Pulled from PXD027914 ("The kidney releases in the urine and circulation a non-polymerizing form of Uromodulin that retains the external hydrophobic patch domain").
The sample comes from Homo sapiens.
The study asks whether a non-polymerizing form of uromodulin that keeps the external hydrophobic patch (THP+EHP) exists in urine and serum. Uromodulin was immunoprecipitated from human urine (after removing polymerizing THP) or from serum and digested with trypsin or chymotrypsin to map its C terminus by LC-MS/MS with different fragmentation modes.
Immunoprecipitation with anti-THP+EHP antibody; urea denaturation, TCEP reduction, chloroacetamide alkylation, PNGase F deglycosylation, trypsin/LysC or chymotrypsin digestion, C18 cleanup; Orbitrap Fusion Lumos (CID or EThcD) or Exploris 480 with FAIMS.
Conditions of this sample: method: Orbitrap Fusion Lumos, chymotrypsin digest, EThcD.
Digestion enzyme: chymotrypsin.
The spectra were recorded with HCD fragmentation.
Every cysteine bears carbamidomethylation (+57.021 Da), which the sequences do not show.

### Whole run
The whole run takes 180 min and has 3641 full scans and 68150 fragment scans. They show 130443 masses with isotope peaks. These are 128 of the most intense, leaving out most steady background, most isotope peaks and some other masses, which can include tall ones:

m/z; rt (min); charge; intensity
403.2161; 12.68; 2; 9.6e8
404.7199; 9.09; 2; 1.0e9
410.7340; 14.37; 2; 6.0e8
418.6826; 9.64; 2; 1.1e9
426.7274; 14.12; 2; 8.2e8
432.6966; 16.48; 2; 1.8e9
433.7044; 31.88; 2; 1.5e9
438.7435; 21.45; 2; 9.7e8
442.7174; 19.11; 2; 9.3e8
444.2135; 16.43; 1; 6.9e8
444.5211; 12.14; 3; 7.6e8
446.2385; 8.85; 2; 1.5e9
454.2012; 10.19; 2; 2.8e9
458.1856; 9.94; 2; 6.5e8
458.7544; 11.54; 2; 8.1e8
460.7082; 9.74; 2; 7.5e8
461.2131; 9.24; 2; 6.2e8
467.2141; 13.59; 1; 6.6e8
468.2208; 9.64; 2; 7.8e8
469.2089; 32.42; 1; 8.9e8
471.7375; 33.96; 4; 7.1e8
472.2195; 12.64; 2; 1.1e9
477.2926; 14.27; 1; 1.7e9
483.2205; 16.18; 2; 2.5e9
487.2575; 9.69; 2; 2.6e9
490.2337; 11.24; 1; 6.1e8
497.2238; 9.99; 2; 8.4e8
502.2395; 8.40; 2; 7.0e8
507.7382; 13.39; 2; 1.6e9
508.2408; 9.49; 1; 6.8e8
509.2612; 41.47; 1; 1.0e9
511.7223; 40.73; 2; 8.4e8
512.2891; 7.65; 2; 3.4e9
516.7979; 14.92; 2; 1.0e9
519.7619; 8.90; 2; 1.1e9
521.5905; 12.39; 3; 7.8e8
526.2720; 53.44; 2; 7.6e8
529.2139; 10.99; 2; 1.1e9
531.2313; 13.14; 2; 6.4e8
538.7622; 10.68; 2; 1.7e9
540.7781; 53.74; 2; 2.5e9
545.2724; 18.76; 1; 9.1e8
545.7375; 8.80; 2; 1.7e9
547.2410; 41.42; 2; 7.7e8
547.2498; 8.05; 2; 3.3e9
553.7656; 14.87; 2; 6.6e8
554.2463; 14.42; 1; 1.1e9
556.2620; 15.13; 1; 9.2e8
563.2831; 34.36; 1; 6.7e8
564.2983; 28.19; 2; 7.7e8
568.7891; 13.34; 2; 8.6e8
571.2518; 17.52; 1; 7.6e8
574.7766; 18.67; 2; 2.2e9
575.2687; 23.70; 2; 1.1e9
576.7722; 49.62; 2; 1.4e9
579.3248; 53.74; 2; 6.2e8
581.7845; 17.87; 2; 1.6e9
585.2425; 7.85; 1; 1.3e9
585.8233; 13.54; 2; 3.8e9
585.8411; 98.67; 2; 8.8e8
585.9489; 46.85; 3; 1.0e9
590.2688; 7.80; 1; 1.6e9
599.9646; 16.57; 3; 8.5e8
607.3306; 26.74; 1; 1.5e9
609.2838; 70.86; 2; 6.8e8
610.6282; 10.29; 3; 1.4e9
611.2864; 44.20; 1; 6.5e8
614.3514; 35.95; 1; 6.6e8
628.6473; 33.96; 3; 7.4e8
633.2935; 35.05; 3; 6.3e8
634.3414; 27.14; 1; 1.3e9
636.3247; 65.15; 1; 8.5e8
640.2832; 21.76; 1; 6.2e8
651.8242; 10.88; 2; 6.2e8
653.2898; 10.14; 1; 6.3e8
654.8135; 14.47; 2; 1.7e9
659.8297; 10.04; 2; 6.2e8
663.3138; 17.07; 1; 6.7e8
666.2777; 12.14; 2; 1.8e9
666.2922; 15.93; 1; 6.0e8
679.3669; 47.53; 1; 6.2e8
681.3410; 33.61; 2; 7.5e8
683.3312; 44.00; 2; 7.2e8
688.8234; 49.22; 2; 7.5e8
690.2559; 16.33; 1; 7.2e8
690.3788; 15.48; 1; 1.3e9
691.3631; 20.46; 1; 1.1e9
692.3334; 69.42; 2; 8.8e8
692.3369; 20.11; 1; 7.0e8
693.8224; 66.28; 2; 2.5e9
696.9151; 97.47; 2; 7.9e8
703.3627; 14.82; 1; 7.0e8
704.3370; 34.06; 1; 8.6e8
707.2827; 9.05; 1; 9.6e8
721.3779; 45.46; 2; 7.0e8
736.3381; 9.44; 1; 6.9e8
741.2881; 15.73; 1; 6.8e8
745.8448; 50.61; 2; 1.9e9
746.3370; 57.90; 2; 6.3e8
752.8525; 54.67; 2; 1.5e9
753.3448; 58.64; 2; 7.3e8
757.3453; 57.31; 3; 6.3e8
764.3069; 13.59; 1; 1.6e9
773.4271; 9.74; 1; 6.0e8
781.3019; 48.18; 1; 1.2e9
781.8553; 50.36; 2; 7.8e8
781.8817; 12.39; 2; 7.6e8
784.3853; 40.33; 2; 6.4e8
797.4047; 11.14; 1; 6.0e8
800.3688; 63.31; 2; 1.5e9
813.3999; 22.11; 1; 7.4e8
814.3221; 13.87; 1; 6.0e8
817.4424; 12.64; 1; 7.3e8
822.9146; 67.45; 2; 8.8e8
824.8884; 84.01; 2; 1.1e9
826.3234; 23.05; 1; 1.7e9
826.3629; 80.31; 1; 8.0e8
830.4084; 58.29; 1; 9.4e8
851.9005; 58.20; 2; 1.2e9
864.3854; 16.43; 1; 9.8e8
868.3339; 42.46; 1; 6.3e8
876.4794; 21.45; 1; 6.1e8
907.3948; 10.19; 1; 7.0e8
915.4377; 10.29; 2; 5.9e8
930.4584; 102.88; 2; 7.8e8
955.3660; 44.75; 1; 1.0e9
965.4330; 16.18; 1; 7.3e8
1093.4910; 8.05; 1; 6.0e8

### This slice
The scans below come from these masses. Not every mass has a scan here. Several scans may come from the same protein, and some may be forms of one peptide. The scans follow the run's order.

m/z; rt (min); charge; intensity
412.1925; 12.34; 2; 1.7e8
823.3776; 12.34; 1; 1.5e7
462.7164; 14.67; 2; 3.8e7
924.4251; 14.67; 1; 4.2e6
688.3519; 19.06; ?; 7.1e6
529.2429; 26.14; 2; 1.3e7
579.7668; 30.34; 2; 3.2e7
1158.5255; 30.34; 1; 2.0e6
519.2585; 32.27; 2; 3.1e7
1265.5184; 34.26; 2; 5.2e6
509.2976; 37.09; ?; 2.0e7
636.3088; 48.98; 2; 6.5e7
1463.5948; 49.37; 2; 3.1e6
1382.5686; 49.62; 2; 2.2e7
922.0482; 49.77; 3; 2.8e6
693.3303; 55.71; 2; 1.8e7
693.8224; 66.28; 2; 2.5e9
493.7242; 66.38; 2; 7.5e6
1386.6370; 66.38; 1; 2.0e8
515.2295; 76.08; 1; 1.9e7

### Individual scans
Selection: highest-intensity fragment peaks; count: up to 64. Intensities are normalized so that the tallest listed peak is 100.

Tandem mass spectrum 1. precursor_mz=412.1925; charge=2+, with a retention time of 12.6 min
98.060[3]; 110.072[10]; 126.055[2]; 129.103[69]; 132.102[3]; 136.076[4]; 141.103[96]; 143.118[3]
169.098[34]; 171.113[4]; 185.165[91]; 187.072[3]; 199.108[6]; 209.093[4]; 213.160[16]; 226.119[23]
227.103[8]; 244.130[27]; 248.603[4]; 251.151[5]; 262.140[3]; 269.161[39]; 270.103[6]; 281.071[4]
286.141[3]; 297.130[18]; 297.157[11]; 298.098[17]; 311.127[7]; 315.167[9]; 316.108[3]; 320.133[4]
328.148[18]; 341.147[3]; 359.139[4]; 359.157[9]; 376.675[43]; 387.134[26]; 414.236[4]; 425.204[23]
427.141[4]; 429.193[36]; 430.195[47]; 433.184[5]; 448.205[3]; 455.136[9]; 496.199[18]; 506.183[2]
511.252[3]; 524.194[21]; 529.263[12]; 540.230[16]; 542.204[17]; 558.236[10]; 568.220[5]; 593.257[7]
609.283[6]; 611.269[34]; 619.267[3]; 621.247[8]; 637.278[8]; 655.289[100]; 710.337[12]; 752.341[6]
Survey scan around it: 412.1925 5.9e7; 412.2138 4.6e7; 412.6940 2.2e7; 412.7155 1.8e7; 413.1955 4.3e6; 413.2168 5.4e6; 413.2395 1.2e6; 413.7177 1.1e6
Peak identities: 132.102 (y1) | 269.161 (y2) | 429.193 (y3) | 558.236 (y4) | 655.289 (y5) | 328.148 (y5++) | 752.341 (y6) | 376.675 (y6++) | 169.098 (b2) | 251.151 (y2-H2O) | 540.230 (y4-H2O) | 637.278 (y5-H2O) | 141.103 (a2) | 387.134 (internal PEC) | 427.141 (internal ECH) | 524.194 (internal PECH) | 621.247 (internal PPECH) | 110.072 (immonium H)
Interpretation: APPECHL
Chance of being right: 99%
Protein: Uromodulin (UMOD, P07911)

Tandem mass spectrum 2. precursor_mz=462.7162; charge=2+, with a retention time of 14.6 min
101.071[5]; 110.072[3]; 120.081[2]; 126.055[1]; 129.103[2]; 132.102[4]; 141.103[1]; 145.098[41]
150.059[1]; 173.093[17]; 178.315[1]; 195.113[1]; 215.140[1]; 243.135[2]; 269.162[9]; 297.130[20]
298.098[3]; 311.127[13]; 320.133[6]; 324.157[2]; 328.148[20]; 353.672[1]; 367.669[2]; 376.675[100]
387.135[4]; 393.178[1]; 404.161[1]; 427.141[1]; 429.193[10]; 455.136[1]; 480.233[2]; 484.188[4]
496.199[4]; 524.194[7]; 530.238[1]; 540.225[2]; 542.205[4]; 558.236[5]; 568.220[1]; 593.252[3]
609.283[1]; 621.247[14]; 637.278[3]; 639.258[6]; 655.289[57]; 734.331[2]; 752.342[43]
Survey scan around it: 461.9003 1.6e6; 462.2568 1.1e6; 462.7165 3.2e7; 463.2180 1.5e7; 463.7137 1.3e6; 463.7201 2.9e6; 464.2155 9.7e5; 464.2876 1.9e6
Relative to scan 1, this peptide measures about 101.05 Da heavier. Shared peaks include scan 1's y1, y2, y3, y4, y5, y5++, y6 and y6++.
Peak identities: 132.102 (y1) | 269.162 (y2) | 429.193 (y3) | 558.236 (y4) | 655.289 (y5) | 328.148 (y5++) | 752.342 (y6) | 376.675 (y6++) | 173.093 (b2) | 540.225 (y4-H2O) | 637.278 (y5-H2O) | 734.331 (y6-H2O) | 367.669 (y6-H2O++) | 145.098 (a2) | 195.113 (internal PP) | 298.098 (internal CH) | 324.157 (internal PPE) | 387.135 (internal PEC) | 427.141 (internal ECH) | 484.188 (internal PPEC) | 524.194 (internal PECH) | 621.247 (internal PPECH) | 110.072 (immonium H)
Interpretation: TAPPECHL
Chance of being right: 99%
Protein: Uromodulin (UMOD, P07911)

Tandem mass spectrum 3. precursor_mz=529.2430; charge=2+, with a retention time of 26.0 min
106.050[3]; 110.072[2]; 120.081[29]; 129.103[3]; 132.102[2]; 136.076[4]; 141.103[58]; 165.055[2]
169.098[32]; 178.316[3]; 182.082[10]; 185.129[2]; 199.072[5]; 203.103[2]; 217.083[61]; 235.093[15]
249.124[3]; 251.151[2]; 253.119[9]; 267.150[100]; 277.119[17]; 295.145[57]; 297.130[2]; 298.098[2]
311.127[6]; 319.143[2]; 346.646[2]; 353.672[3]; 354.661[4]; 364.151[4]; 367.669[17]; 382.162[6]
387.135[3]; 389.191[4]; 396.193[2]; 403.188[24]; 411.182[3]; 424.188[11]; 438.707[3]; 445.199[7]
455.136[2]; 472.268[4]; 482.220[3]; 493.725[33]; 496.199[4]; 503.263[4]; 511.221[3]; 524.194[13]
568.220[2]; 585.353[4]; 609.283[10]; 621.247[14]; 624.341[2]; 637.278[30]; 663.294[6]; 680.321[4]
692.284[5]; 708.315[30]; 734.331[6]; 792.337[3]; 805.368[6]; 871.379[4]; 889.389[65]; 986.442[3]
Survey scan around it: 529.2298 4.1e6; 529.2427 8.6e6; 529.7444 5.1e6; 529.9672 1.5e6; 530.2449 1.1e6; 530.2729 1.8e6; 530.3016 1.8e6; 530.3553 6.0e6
Against scan 1, the neutral mass is about 234.10 Da heavier. Recurring here: scan 1's b2. Shifted by that mass, divided by the ion's charge: that scan's y2 to 503.263 (y4 here), y3 to 663.294 (y5 here), y4 to 792.337 (y6 here), y5 to 889.389 (y7 here), y5++ to 445.199 (y7++ here).
Peak identities: 182.082 (y1) | 253.119 (y2) | 503.263 (y4) | 663.294 (y5) | 792.337 (y6) | 889.389 (y7) | 445.199 (y7++) | 986.442 (y8) | 493.725 (y8++) | 169.098 (b2) | 692.284 (b6) | 346.646 (b6++) | 805.368 (b7) | 403.188 (b7++) | 438.707 (b8++) | 871.379 (y7-H2O) | 141.103 (a2) | 387.135 (internal PEC) | 411.182 (internal CHL) | 482.220 (internal CHLA) | 524.194 (internal PECH) | 621.247 (internal PPECH) | 637.278 (internal PECHL) | 708.315 (internal PECHLA) | 734.331 (internal PPECHL) | 110.072 (immonium H) | 136.076 (immonium Y)
Interpretation: APPECHLAY
Chance of being right: 99%
Protein: Uromodulin (UMOD, P07911)

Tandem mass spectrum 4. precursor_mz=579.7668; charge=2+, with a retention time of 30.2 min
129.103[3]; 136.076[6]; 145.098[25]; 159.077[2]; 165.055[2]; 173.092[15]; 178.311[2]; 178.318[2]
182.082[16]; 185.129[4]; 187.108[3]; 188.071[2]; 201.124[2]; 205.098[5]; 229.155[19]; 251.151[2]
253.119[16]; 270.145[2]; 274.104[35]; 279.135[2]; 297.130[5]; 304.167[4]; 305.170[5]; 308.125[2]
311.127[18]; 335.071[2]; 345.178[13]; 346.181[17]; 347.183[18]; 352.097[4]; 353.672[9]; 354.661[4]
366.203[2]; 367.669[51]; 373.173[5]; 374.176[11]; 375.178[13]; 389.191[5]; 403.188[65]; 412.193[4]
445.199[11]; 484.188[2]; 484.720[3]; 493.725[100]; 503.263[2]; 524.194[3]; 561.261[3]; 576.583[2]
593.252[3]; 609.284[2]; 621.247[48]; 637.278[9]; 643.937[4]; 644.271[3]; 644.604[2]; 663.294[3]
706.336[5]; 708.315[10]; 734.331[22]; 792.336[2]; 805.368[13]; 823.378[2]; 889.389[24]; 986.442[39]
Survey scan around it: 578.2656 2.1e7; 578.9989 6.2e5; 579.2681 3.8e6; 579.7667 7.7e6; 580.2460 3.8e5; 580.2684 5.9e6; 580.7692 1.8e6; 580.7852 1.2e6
Against scan 3, the neutral mass is about 101.05 Da heavier. Recurring here: that scan's y2, y4, y5, y6, y7, y7++, y8 and y8++. Moved by the same mass: scan 3's b2 to 270.145 (b3 here).
Peak identities: 182.082 (y1) | 253.119 (y2) | 366.203 (y3) | 503.263 (y4) | 663.294 (y5) | 792.336 (y6) | 889.389 (y7) | 445.199 (y7++) | 986.442 (y8) | 493.725 (y8++) | 173.092 (b2) | 270.145 (b3) | 484.720 (y8-H2O++) | 145.098 (a2) | 484.188 (internal PPEC) | 524.194 (internal PECH) | 621.247 (internal PPECH) | 637.278 (internal PECHL) | 708.315 (internal PECHLA) | 734.331 (internal PPECHL) | 136.076 (immonium Y)
Interpretation: TAPPECHLAY
Chance of being right: 99%
Protein: Uromodulin (UMOD, P07911)

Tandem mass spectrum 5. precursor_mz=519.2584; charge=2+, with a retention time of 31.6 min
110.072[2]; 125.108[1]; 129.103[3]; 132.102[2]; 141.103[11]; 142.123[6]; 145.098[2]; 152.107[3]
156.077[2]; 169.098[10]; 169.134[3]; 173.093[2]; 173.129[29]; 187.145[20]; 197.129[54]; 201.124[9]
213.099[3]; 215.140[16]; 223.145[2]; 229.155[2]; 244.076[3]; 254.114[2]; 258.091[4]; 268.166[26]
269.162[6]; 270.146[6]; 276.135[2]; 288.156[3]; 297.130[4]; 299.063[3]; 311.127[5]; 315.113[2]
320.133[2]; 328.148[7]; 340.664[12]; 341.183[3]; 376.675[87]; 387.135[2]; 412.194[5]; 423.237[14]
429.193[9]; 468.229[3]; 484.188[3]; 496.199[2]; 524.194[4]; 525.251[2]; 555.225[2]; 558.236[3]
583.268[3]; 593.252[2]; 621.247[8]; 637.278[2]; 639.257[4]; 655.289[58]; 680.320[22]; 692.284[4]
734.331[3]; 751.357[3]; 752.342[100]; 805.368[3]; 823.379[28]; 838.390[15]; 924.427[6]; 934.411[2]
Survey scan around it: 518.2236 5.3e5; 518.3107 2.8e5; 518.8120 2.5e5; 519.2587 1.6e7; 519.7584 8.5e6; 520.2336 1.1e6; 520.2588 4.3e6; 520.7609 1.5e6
Against scan 2, the neutral mass is about 113.08 Da heavier. Recurring here: scan 2's y1, y2, y3, y4, y5, y5++, y6 and y6++.
Peak identities: 132.102 (y1) | 269.162 (y2) | 429.193 (y3) | 558.236 (y4) | 655.289 (y5) | 328.148 (y5++) | 752.342 (y6) | 376.675 (y6++) | 823.379 (y7) | 412.194 (y7++) | 924.427 (y8) | 215.140 (b2) | 637.278 (y5-H2O) | 734.331 (y6-H2O) | 805.368 (y7-H2O) | 197.129 (b2-H2O) | 268.166 (b3-H2O) | 187.145 (a2) | 141.103 (internal AP-CO) | 145.098 (internal TA-CO) | 169.098 (internal AP) | 173.093 (internal TA) | 270.146 (internal TAP) | 387.135 (internal PEC) | 484.188 (internal PPEC) | 524.194 (internal PECH) | 621.247 (internal PPECH) | 110.072 (immonium H)
Interpretation: LTAPPECHL
Chance of being right: 99%
Protein: Uromodulin (UMOD, P07911)

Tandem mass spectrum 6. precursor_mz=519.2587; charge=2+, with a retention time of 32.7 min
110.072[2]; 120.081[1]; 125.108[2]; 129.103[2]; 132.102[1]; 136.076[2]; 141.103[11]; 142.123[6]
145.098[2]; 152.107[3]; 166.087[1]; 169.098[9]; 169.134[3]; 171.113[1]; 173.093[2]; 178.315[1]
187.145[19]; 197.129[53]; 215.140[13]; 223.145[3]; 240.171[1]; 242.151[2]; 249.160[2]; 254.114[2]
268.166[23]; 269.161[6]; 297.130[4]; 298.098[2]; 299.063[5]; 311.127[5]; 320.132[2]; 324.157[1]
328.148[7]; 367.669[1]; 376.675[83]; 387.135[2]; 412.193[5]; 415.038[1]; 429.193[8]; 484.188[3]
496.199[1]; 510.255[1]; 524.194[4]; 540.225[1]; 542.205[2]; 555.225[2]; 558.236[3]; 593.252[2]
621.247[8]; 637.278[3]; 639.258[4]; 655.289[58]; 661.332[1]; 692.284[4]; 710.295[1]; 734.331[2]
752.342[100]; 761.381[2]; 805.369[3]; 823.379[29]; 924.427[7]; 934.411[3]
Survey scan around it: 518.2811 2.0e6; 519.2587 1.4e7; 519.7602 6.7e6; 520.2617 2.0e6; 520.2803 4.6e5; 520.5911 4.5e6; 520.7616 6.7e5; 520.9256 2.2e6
The same precursor as scan 5. Recurring here: that scan's y4, y5, y5++, y6, y6++, y7, y7++ and y8.
Peak identities: 132.102 (y1) | 269.161 (y2) | 429.193 (y3) | 558.236 (y4) | 655.289 (y5) | 328.148 (y5++) | 752.342 (y6) | 376.675 (y6++) | 823.379 (y7) | 412.193 (y7++) | 924.427 (y8) | 215.140 (b2) | 540.225 (y4-H2O) | 637.278 (y5-H2O) | 734.331 (y6-H2O) | 367.669 (y6-H2O++) | 805.369 (y7-H2O) | 197.129 (b2-H2O) | 268.166 (b3-H2O) | 187.145 (a2) | 510.255 (parent-H2O++) | 141.103 (internal AP-CO) | 145.098 (internal TA-CO) | 169.098 (internal AP) | 173.093 (internal TA) | 298.098 (internal CH) | 324.157 (internal PPE) | 387.135 (internal PEC) | 484.188 (internal PPEC) | 524.194 (internal PECH) | 621.247 (internal PPECH) | 110.072 (immonium H)
Interpretation: LTAPPECHL
Chance of being right: 99%
Protein: Uromodulin (UMOD, P07911)

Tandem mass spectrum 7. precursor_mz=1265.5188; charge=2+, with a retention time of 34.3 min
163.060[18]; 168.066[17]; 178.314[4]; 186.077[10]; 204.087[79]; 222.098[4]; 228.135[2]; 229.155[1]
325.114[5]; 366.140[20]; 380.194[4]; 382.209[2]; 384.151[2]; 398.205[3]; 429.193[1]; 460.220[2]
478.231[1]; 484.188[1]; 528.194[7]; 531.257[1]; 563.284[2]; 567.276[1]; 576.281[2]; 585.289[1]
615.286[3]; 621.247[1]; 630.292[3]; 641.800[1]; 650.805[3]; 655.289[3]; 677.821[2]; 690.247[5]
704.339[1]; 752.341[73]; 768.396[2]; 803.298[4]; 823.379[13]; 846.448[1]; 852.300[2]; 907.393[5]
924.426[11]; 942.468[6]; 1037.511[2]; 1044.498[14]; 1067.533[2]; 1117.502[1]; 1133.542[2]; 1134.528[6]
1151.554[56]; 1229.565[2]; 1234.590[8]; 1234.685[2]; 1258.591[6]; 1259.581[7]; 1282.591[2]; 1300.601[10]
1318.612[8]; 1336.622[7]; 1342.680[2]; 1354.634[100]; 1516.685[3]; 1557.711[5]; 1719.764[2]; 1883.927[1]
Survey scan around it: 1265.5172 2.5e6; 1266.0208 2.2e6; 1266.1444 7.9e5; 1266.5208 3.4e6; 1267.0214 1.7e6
Peak identities: 429.193 (y3) | 655.289 (y5) | 752.341 (y6) | 823.379 (y7) | 924.426 (y8) | 1037.511 (y9) | 228.135 (b2) | 382.209 (b4-H2O) | 168.066 (HexNAc-2H2O oxonium) | 186.077 (HexNAc-H2O oxonium) | 204.087 (HexNAc oxonium) | 366.140 (HexHexNAc oxonium) | 528.194 (Hex2HexNAc oxonium) | 576.281 (Y0++) | 677.821 (Y1++) | 1151.554 (Y0) | 1354.634 (Y1) | 1557.711 (Y2) | 1719.764 (Y3) | 484.188 (internal PPEC) | 621.247 (internal PPECH)
Interpretation: N[+1378.4757]LTAPPECHL
Chance of being right: 90%
Protein: Uromodulin (UMOD, P07911)

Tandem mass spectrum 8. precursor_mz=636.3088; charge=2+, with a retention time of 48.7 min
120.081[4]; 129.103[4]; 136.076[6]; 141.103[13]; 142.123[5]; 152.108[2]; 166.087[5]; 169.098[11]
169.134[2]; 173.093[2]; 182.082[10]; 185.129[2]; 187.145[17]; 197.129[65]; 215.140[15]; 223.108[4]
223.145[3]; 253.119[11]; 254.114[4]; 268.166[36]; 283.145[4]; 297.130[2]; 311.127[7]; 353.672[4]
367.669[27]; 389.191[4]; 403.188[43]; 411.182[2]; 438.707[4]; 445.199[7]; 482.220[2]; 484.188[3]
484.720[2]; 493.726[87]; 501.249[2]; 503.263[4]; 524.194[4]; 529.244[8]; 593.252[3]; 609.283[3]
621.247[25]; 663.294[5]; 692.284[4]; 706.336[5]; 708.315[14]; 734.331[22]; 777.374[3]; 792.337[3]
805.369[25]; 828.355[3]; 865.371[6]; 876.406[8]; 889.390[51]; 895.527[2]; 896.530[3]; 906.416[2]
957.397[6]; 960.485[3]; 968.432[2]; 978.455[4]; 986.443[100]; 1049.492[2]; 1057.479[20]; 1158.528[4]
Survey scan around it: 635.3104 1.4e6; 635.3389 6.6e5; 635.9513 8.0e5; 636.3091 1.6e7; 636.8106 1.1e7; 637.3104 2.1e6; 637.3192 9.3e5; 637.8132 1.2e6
Against scan 4, the neutral mass is about 113.08 Da heavier. Shared peaks include scan 4's y2, y4, y5, y6, y7, y7++, y8 and y8++.
Peak identities: 182.082 (y1) | 253.119 (y2) | 503.263 (y4) | 663.294 (y5) | 792.337 (y6) | 889.390 (y7) | 445.199 (y7++) | 986.443 (y8) | 493.726 (y8++) | 1057.479 (y9) | 529.244 (y9++) | 1158.528 (y10) | 215.140 (b2) | 906.416 (b8) | 968.432 (y8-H2O) | 484.720 (y8-H2O++) | 197.129 (b2-H2O) | 268.166 (b3-H2O) | 501.249 (b9-H2O++) | 187.145 (a2) | 141.103 (internal AP-CO) | 169.098 (internal AP) | 173.093 (internal TA) | 185.129 (internal LA) | 411.182 (internal CHL) | 482.220 (internal CHLA) | 484.188 (internal PPEC) | 524.194 (internal PECH) | 621.247 (internal PPECH) | 708.315 (internal PECHLA) | 734.331 (internal PPECHL) | 136.076 (immonium Y)
Interpretation: LTAPPECHLAY
Chance of being right: 99%
Protein: Uromodulin (UMOD, P07911)

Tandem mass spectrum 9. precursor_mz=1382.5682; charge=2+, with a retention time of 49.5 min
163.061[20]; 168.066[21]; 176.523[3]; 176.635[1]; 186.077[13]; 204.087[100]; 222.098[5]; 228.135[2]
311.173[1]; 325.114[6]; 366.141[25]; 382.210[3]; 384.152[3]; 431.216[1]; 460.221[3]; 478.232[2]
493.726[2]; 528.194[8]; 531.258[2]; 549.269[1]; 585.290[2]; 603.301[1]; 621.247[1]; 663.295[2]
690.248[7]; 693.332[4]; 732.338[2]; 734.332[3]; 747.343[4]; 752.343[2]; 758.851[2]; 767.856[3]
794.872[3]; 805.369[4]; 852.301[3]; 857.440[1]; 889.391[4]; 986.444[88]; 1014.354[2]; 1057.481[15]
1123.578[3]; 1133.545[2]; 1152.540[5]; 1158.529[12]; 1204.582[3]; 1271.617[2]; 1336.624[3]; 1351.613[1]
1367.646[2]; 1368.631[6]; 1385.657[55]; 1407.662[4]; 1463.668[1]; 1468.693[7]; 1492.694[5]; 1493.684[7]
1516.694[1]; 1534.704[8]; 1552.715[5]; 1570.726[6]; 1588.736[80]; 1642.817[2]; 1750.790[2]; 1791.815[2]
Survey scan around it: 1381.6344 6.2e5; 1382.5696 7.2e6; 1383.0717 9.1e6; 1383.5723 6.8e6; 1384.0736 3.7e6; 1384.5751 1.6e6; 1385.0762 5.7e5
Peak identities: 663.295 (y5) | 889.391 (y7) | 986.444 (y8) | 493.726 (y8++) | 1057.481 (y9) | 1158.529 (y10) | 1271.617 (y11) | 228.135 (b2) | 1133.545 (b10) | 1204.582 (b11) | 311.173 (b3-H2O) | 382.210 (b4-H2O) | 168.066 (HexNAc-2H2O oxonium) | 186.077 (HexNAc-H2O oxonium) | 204.087 (HexNAc oxonium) | 366.141 (HexHexNAc oxonium) | 528.194 (Hex2HexNAc oxonium) | 693.332 (Y0++) | 794.872 (Y1++) | 1385.657 (Y0) | 1588.736 (Y1) | 1791.815 (Y2) | 621.247 (internal PPECH) | 734.332 (internal PPECHL)
Interpretation: N[+1378.4757]LTAPPECHLAY
Chance of being right: 90%
Protein: Uromodulin (UMOD, P07911)

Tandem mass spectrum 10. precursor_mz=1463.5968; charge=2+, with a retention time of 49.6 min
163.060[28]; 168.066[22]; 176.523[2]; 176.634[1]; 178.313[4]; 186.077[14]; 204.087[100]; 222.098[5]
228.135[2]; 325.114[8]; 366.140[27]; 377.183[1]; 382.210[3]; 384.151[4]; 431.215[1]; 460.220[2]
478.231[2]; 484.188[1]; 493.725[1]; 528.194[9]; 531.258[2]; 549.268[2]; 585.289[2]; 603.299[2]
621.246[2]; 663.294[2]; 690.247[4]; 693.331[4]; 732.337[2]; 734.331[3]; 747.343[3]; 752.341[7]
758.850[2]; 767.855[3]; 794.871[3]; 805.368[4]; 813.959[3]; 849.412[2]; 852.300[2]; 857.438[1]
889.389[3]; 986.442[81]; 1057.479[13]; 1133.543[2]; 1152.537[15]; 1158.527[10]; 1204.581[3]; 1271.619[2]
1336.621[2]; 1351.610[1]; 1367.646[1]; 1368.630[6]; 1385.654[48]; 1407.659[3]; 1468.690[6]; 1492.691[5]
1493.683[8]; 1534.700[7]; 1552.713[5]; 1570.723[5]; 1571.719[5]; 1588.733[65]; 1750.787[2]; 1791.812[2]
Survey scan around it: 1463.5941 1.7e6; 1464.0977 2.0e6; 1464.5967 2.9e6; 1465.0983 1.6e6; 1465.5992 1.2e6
Peak identities: 663.294 (y5) | 889.389 (y7) | 986.442 (y8) | 493.725 (y8++) | 1057.479 (y9) | 1158.527 (y10) | 1271.619 (y11) | 228.135 (b2) | 1133.543 (b10) | 1204.581 (b11) | 382.210 (b4-H2O) | 168.066 (HexNAc-2H2O oxonium) | 186.077 (HexNAc-H2O oxonium) | 204.087 (HexNAc oxonium) | 366.140 (HexHexNAc oxonium) | 528.194 (Hex2HexNAc oxonium) | 693.331 (Y0++) | 794.871 (Y1++) | 1385.654 (Y0) | 1588.733 (Y1) | 1791.812 (Y2) | 484.188 (internal PPEC) | 621.246 (internal PPECH) | 734.331 (internal PPECHL)
Interpretation: N[+1540.5285]LTAPPECHLAY
Chance of being right: 90%
Protein: Uromodulin (UMOD, P07911)

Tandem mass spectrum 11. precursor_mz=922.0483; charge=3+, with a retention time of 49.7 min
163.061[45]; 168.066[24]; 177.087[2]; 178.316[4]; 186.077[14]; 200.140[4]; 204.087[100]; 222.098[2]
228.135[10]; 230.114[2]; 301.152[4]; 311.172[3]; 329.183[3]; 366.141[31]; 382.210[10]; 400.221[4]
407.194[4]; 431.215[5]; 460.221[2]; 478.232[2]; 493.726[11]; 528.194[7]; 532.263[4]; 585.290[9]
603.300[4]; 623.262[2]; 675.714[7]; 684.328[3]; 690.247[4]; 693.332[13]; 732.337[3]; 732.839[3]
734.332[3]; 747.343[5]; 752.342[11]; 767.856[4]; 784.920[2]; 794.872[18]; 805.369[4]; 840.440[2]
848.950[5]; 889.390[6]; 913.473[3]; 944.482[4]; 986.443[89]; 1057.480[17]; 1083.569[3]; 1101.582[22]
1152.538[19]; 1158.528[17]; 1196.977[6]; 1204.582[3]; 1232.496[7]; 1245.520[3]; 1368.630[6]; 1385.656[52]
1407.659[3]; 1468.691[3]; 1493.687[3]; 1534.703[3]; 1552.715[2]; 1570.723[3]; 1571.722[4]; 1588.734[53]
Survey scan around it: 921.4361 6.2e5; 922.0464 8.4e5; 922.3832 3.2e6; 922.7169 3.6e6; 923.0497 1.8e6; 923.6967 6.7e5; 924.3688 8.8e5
Peak identities: 889.390 (y7) | 986.443 (y8) | 493.726 (y8++) | 1057.480 (y9) | 1158.528 (y10) | 228.135 (b2) | 329.183 (b3) | 400.221 (b4) | 1204.582 (b11) | 311.172 (b3-H2O) | 382.210 (b4-H2O) | 200.140 (a2) | 168.066 (HexNAc-2H2O oxonium) | 186.077 (HexNAc-H2O oxonium) | 204.087 (HexNAc oxonium) | 366.141 (HexHexNAc oxonium) | 528.194 (Hex2HexNAc oxonium) | 693.332 (Y0++) | 794.872 (Y1++) | 1385.656 (Y0) | 1588.734 (Y1) | 734.332 (internal PPECHL)
Interpretation: N[+1378.4757]LTAPPECHLAY
Chance of being right: 90%
Protein: Uromodulin (UMOD, P07911)

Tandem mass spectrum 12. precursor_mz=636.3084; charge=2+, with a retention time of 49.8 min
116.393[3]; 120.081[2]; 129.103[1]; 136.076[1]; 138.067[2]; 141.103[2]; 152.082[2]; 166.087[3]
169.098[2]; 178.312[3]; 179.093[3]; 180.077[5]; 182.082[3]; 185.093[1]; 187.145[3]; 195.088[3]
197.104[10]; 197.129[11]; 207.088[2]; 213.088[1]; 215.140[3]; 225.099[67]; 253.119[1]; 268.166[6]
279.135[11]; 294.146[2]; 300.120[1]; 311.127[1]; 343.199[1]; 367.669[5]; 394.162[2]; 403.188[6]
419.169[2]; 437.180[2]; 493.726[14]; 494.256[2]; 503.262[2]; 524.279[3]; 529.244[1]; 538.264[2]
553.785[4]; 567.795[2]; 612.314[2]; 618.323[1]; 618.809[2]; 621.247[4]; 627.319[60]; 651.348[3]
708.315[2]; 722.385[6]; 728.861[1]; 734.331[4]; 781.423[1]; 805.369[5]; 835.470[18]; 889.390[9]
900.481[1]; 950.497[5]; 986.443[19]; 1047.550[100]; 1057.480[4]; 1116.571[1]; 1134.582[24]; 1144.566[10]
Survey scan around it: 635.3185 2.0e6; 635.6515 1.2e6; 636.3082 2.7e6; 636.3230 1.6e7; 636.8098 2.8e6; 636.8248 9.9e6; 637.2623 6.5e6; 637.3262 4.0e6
Same precursor as scan 8. Recurring here: that scan's y1, y2, y4, y7, y8, y8++, y9 and y9++.
Peak identities: 182.082 (y1) | 253.119 (y2) | 503.262 (y4) | 889.390 (y7) | 986.443 (y8) | 493.726 (y8++) | 1057.480 (y9) | 529.244 (y9++) | 215.140 (b2) | 197.129 (b2-H2O) | 268.166 (b3-H2O) | 187.145 (a2) | 136.076 (immonium Y)
Interpretation: LTAPPECHLAY
Chance of being right: 99%
Protein: Uromodulin (UMOD, P07911)

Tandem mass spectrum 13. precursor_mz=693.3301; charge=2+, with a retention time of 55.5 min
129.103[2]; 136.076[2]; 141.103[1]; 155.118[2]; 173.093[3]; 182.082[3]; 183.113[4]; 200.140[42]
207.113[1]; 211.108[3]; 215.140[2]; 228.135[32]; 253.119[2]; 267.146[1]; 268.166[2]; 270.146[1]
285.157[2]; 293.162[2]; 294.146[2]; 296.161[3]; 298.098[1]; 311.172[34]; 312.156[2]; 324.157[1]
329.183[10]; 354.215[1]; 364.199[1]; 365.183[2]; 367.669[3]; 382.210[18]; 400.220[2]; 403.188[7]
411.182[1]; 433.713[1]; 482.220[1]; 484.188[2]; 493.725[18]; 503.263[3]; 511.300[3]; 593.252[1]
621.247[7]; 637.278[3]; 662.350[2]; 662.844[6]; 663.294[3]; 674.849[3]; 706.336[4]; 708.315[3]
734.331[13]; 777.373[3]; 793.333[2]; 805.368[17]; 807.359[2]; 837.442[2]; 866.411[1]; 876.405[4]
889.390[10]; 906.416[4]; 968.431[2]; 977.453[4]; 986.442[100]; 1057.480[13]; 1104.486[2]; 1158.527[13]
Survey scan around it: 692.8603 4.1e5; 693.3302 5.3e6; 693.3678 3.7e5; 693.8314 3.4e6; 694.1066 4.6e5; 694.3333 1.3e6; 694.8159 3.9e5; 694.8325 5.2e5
Compared with scan 8, the neutral mass is about 114.04 Da heavier. Shared peaks include that scan's y2, y4, y5, y7, y8, y8++, y9 and y10. Moved by the same mass: scan 8's b2 to 329.183 (b3 here).
Peak identities: 182.082 (y1) | 253.119 (y2) | 503.263 (y4) | 663.294 (y5) | 889.390 (y7) | 986.442 (y8) | 493.725 (y8++) | 1057.480 (y9) | 1158.527 (y10) | 228.135 (b2) | 329.183 (b3) | 400.220 (b4) | 968.431 (y8-H2O) | 211.108 (b2-NH3) | 311.172 (b3-H2O) | 312.156 (b3-NH3) | 382.210 (b4-H2O) | 706.336 (b7-NH3) | 200.140 (a2) | 173.093 (internal TA) | 215.140 (internal LT) | 270.146 (internal TAP) | 298.098 (internal CH) | 324.157 (internal PPE) | 411.182 (internal CHL) | 482.220 (internal CHLA) | 484.188 (internal PPEC) | 621.247 (internal PPECH) | 637.278 (internal PECHL) | 708.315 (internal PECHLA) | 734.331 (internal PPECHL) | 136.076 (immonium Y)
Interpretation: NLTAPPECHLAY
Chance of being right: 99%
Protein: Uromodulin (UMOD, P07911)

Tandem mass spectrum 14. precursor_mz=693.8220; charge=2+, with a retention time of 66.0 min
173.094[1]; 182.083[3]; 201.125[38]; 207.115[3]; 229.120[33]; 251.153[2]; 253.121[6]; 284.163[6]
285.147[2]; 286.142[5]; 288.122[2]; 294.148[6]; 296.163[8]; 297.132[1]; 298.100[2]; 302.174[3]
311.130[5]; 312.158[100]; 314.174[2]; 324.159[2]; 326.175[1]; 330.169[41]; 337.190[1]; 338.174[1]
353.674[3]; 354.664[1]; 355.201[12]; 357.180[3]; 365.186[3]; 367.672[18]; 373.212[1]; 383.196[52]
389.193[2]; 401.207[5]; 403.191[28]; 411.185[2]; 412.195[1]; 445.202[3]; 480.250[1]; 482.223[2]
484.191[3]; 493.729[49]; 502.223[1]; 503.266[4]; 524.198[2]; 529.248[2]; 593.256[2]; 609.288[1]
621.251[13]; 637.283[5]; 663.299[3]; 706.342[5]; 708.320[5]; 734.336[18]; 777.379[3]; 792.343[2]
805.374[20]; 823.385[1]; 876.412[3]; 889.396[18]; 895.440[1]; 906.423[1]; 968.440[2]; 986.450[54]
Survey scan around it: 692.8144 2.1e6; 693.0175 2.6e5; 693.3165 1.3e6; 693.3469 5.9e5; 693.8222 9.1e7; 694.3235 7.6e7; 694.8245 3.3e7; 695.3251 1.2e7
Relative to scan 13, the neutral mass is about 0.98 Da heavier. Recurring here: scan 13's y1, y2, y4, y5, y7, y8 and y8++. Shifted by that mass: scan 13's b2 to 229.120, b3 to 330.169, b4 to 401.207.
Peak identities: 182.083 (y1) | 253.121 (y2) | 503.266 (y4) | 663.299 (y5) | 792.343 (y6) | 889.396 (y7) | 445.202 (y7++) | 986.450 (y8) | 493.729 (y8++) | 529.248 (y9++) | 229.120 (b2) | 330.169 (b3) | 401.207 (b4) | 968.440 (y8-H2O) | 312.158 (b3-H2O) | 383.196 (b4-H2O) | 480.250 (b5-H2O) | 706.342 (b7-H2O) | 502.223 (b9-H2O++) | 201.125 (a2) | 302.174 (a3) | 373.212 (a4) | 173.094 (internal TA) | 251.153 (internal HL) | 298.100 (internal CH) | 324.159 (internal PPE) | 411.185 (internal CHL) | 482.223 (internal CHLA) | 484.191 (internal PPEC) | 524.198 (internal PECH) | 621.251 (internal PPECH) | 637.283 (internal PECHL) | 708.320 (internal PECHLA) | 734.336 (internal PPECHL)
Interpretation: N[+0.9840]LTAPPECHLAY
Chance of being right: 99%
Protein: Uromodulin (UMOD, P07911)

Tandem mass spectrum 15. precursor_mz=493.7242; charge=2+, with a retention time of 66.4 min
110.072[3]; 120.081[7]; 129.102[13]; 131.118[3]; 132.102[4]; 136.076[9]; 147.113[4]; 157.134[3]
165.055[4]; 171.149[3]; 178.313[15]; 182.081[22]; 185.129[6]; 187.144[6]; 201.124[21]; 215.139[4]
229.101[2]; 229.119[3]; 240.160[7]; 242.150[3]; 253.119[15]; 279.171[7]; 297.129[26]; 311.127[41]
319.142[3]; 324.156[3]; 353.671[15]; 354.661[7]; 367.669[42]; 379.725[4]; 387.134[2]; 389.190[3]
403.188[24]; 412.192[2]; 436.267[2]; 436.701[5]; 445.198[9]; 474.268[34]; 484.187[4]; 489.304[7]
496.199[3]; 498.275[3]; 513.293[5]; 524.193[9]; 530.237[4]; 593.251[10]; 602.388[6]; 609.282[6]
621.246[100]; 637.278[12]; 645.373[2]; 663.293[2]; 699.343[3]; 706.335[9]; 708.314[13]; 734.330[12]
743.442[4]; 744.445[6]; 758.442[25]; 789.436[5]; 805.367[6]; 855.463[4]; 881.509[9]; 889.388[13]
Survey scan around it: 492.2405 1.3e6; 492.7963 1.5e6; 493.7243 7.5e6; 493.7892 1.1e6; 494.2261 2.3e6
Relative to scan 3, this peptide measures about 71.04 Da lighter. The peaks in common include scan 3's y1, y2, y5, y7 and y7++. Shifted by that mass, divided by the ion's charge: scan 3's b6 to 621.246 (b5 here), b6++ to 311.127 (b5++ here), b7 to 734.330 (b6 here), b7++ to 367.669 (b6++ here), b8++ to 403.188 (b7++ here).
Peak identities: 182.081 (y1) | 253.119 (y2) | 663.293 (y5) | 889.388 (y7) | 445.198 (y7++) | 324.156 (b3) | 484.187 (b4) | 621.246 (b5) | 311.127 (b5++) | 734.330 (b6) | 367.669 (b6++) | 805.367 (b7) | 403.188 (b7++) | 593.251 (a5) | 706.335 (a6) | 157.134 (internal LA-CO) | 185.129 (internal LA) | 387.134 (internal PEC) | 524.193 (internal PECH) | 637.278 (internal PECHL) | 708.314 (internal PECHLA) | 110.072 (immonium H) | 136.076 (immonium Y)
Interpretation: PPECHLAY
Chance of being right: 99%
Protein: Uromodulin (UMOD, P07911)

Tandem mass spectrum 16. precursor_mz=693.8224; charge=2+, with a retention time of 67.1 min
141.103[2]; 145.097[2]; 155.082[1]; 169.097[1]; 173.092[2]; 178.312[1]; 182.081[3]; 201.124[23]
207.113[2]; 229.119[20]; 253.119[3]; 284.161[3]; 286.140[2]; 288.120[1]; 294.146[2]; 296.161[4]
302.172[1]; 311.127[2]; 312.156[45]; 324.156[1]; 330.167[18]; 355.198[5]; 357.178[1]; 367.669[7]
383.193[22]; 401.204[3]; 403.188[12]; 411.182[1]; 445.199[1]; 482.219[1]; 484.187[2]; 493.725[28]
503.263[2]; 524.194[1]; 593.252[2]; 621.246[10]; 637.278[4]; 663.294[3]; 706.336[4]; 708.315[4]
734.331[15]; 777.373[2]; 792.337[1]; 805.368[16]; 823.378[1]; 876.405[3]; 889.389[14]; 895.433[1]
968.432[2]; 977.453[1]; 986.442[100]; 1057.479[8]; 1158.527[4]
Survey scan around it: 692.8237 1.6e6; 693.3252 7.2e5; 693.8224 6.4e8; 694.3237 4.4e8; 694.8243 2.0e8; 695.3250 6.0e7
Same precursor as scan 14. The peaks in common include that scan's y2, y4, y5, y6, y7, y7++, y8 and y8++.
Peak identities: 182.081 (y1) | 253.119 (y2) | 503.263 (y4) | 663.294 (y5) | 792.337 (y6) | 889.389 (y7) | 445.199 (y7++) | 986.442 (y8) | 493.725 (y8++) | 1057.479 (y9) | 1158.527 (y10) | 229.119 (b2) | 330.167 (b3) | 401.204 (b4) | 968.432 (y8-H2O) | 312.156 (b3-H2O) | 383.193 (b4-H2O) | 706.336 (b7-H2O) | 201.124 (a2) | 302.172 (a3) | 141.103 (internal AP-CO) | 145.097 (internal TA-CO) | 155.082 (internal TA-H2O) | 169.097 (internal AP) | 173.092 (internal TA) | 324.156 (internal PPE) | 411.182 (internal CHL) | 482.219 (internal CHLA) | 484.187 (internal PPEC) | 524.194 (internal PECH) | 621.246 (internal PPECH) | 637.278 (internal PECHL) | 708.315 (internal PECHLA) | 734.331 (internal PPECHL)
Interpretation: N[+0.9840]LTAPPECHLAY
Chance of being right: 99%
Protein: Uromodulin (UMOD, P07911)

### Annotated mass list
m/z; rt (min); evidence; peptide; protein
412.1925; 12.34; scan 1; APPECHL; UMOD
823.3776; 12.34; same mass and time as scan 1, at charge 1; APPECHL; UMOD
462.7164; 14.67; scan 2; TAPPECHL; UMOD
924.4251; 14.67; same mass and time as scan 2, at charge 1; TAPPECHL; UMOD
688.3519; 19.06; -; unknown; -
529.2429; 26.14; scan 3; APPECHLAY; UMOD
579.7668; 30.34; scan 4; TAPPECHLAY; UMOD
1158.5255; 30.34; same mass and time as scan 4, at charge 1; TAPPECHLAY; UMOD
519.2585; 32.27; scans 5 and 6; LTAPPECHL; UMOD
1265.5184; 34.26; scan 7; N[+1378.4757]LTAPPECHL; UMOD
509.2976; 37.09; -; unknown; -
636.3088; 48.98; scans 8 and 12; LTAPPECHLAY; UMOD
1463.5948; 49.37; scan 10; N[+1540.5285]LTAPPECHLAY; UMOD
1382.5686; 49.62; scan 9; N[+1378.4757]LTAPPECHLAY; UMOD
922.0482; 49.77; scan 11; N[+1378.4757]LTAPPECHLAY; UMOD
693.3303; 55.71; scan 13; NLTAPPECHLAY; UMOD
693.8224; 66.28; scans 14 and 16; N[+0.9840]LTAPPECHLAY; UMOD
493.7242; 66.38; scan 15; PPECHLAY; UMOD
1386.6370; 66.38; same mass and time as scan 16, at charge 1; N[+0.9840]LTAPPECHLAY; UMOD
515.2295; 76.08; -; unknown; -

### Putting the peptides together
- Scans 1, 2, 3, 4, 5, 6, 7, 8, 9, 10, 11, 12, 13, 14, 15 and 16: 9 peptides of Uromodulin (UMOD, P07911). These scans cover residues 275-286 of its 640 residues.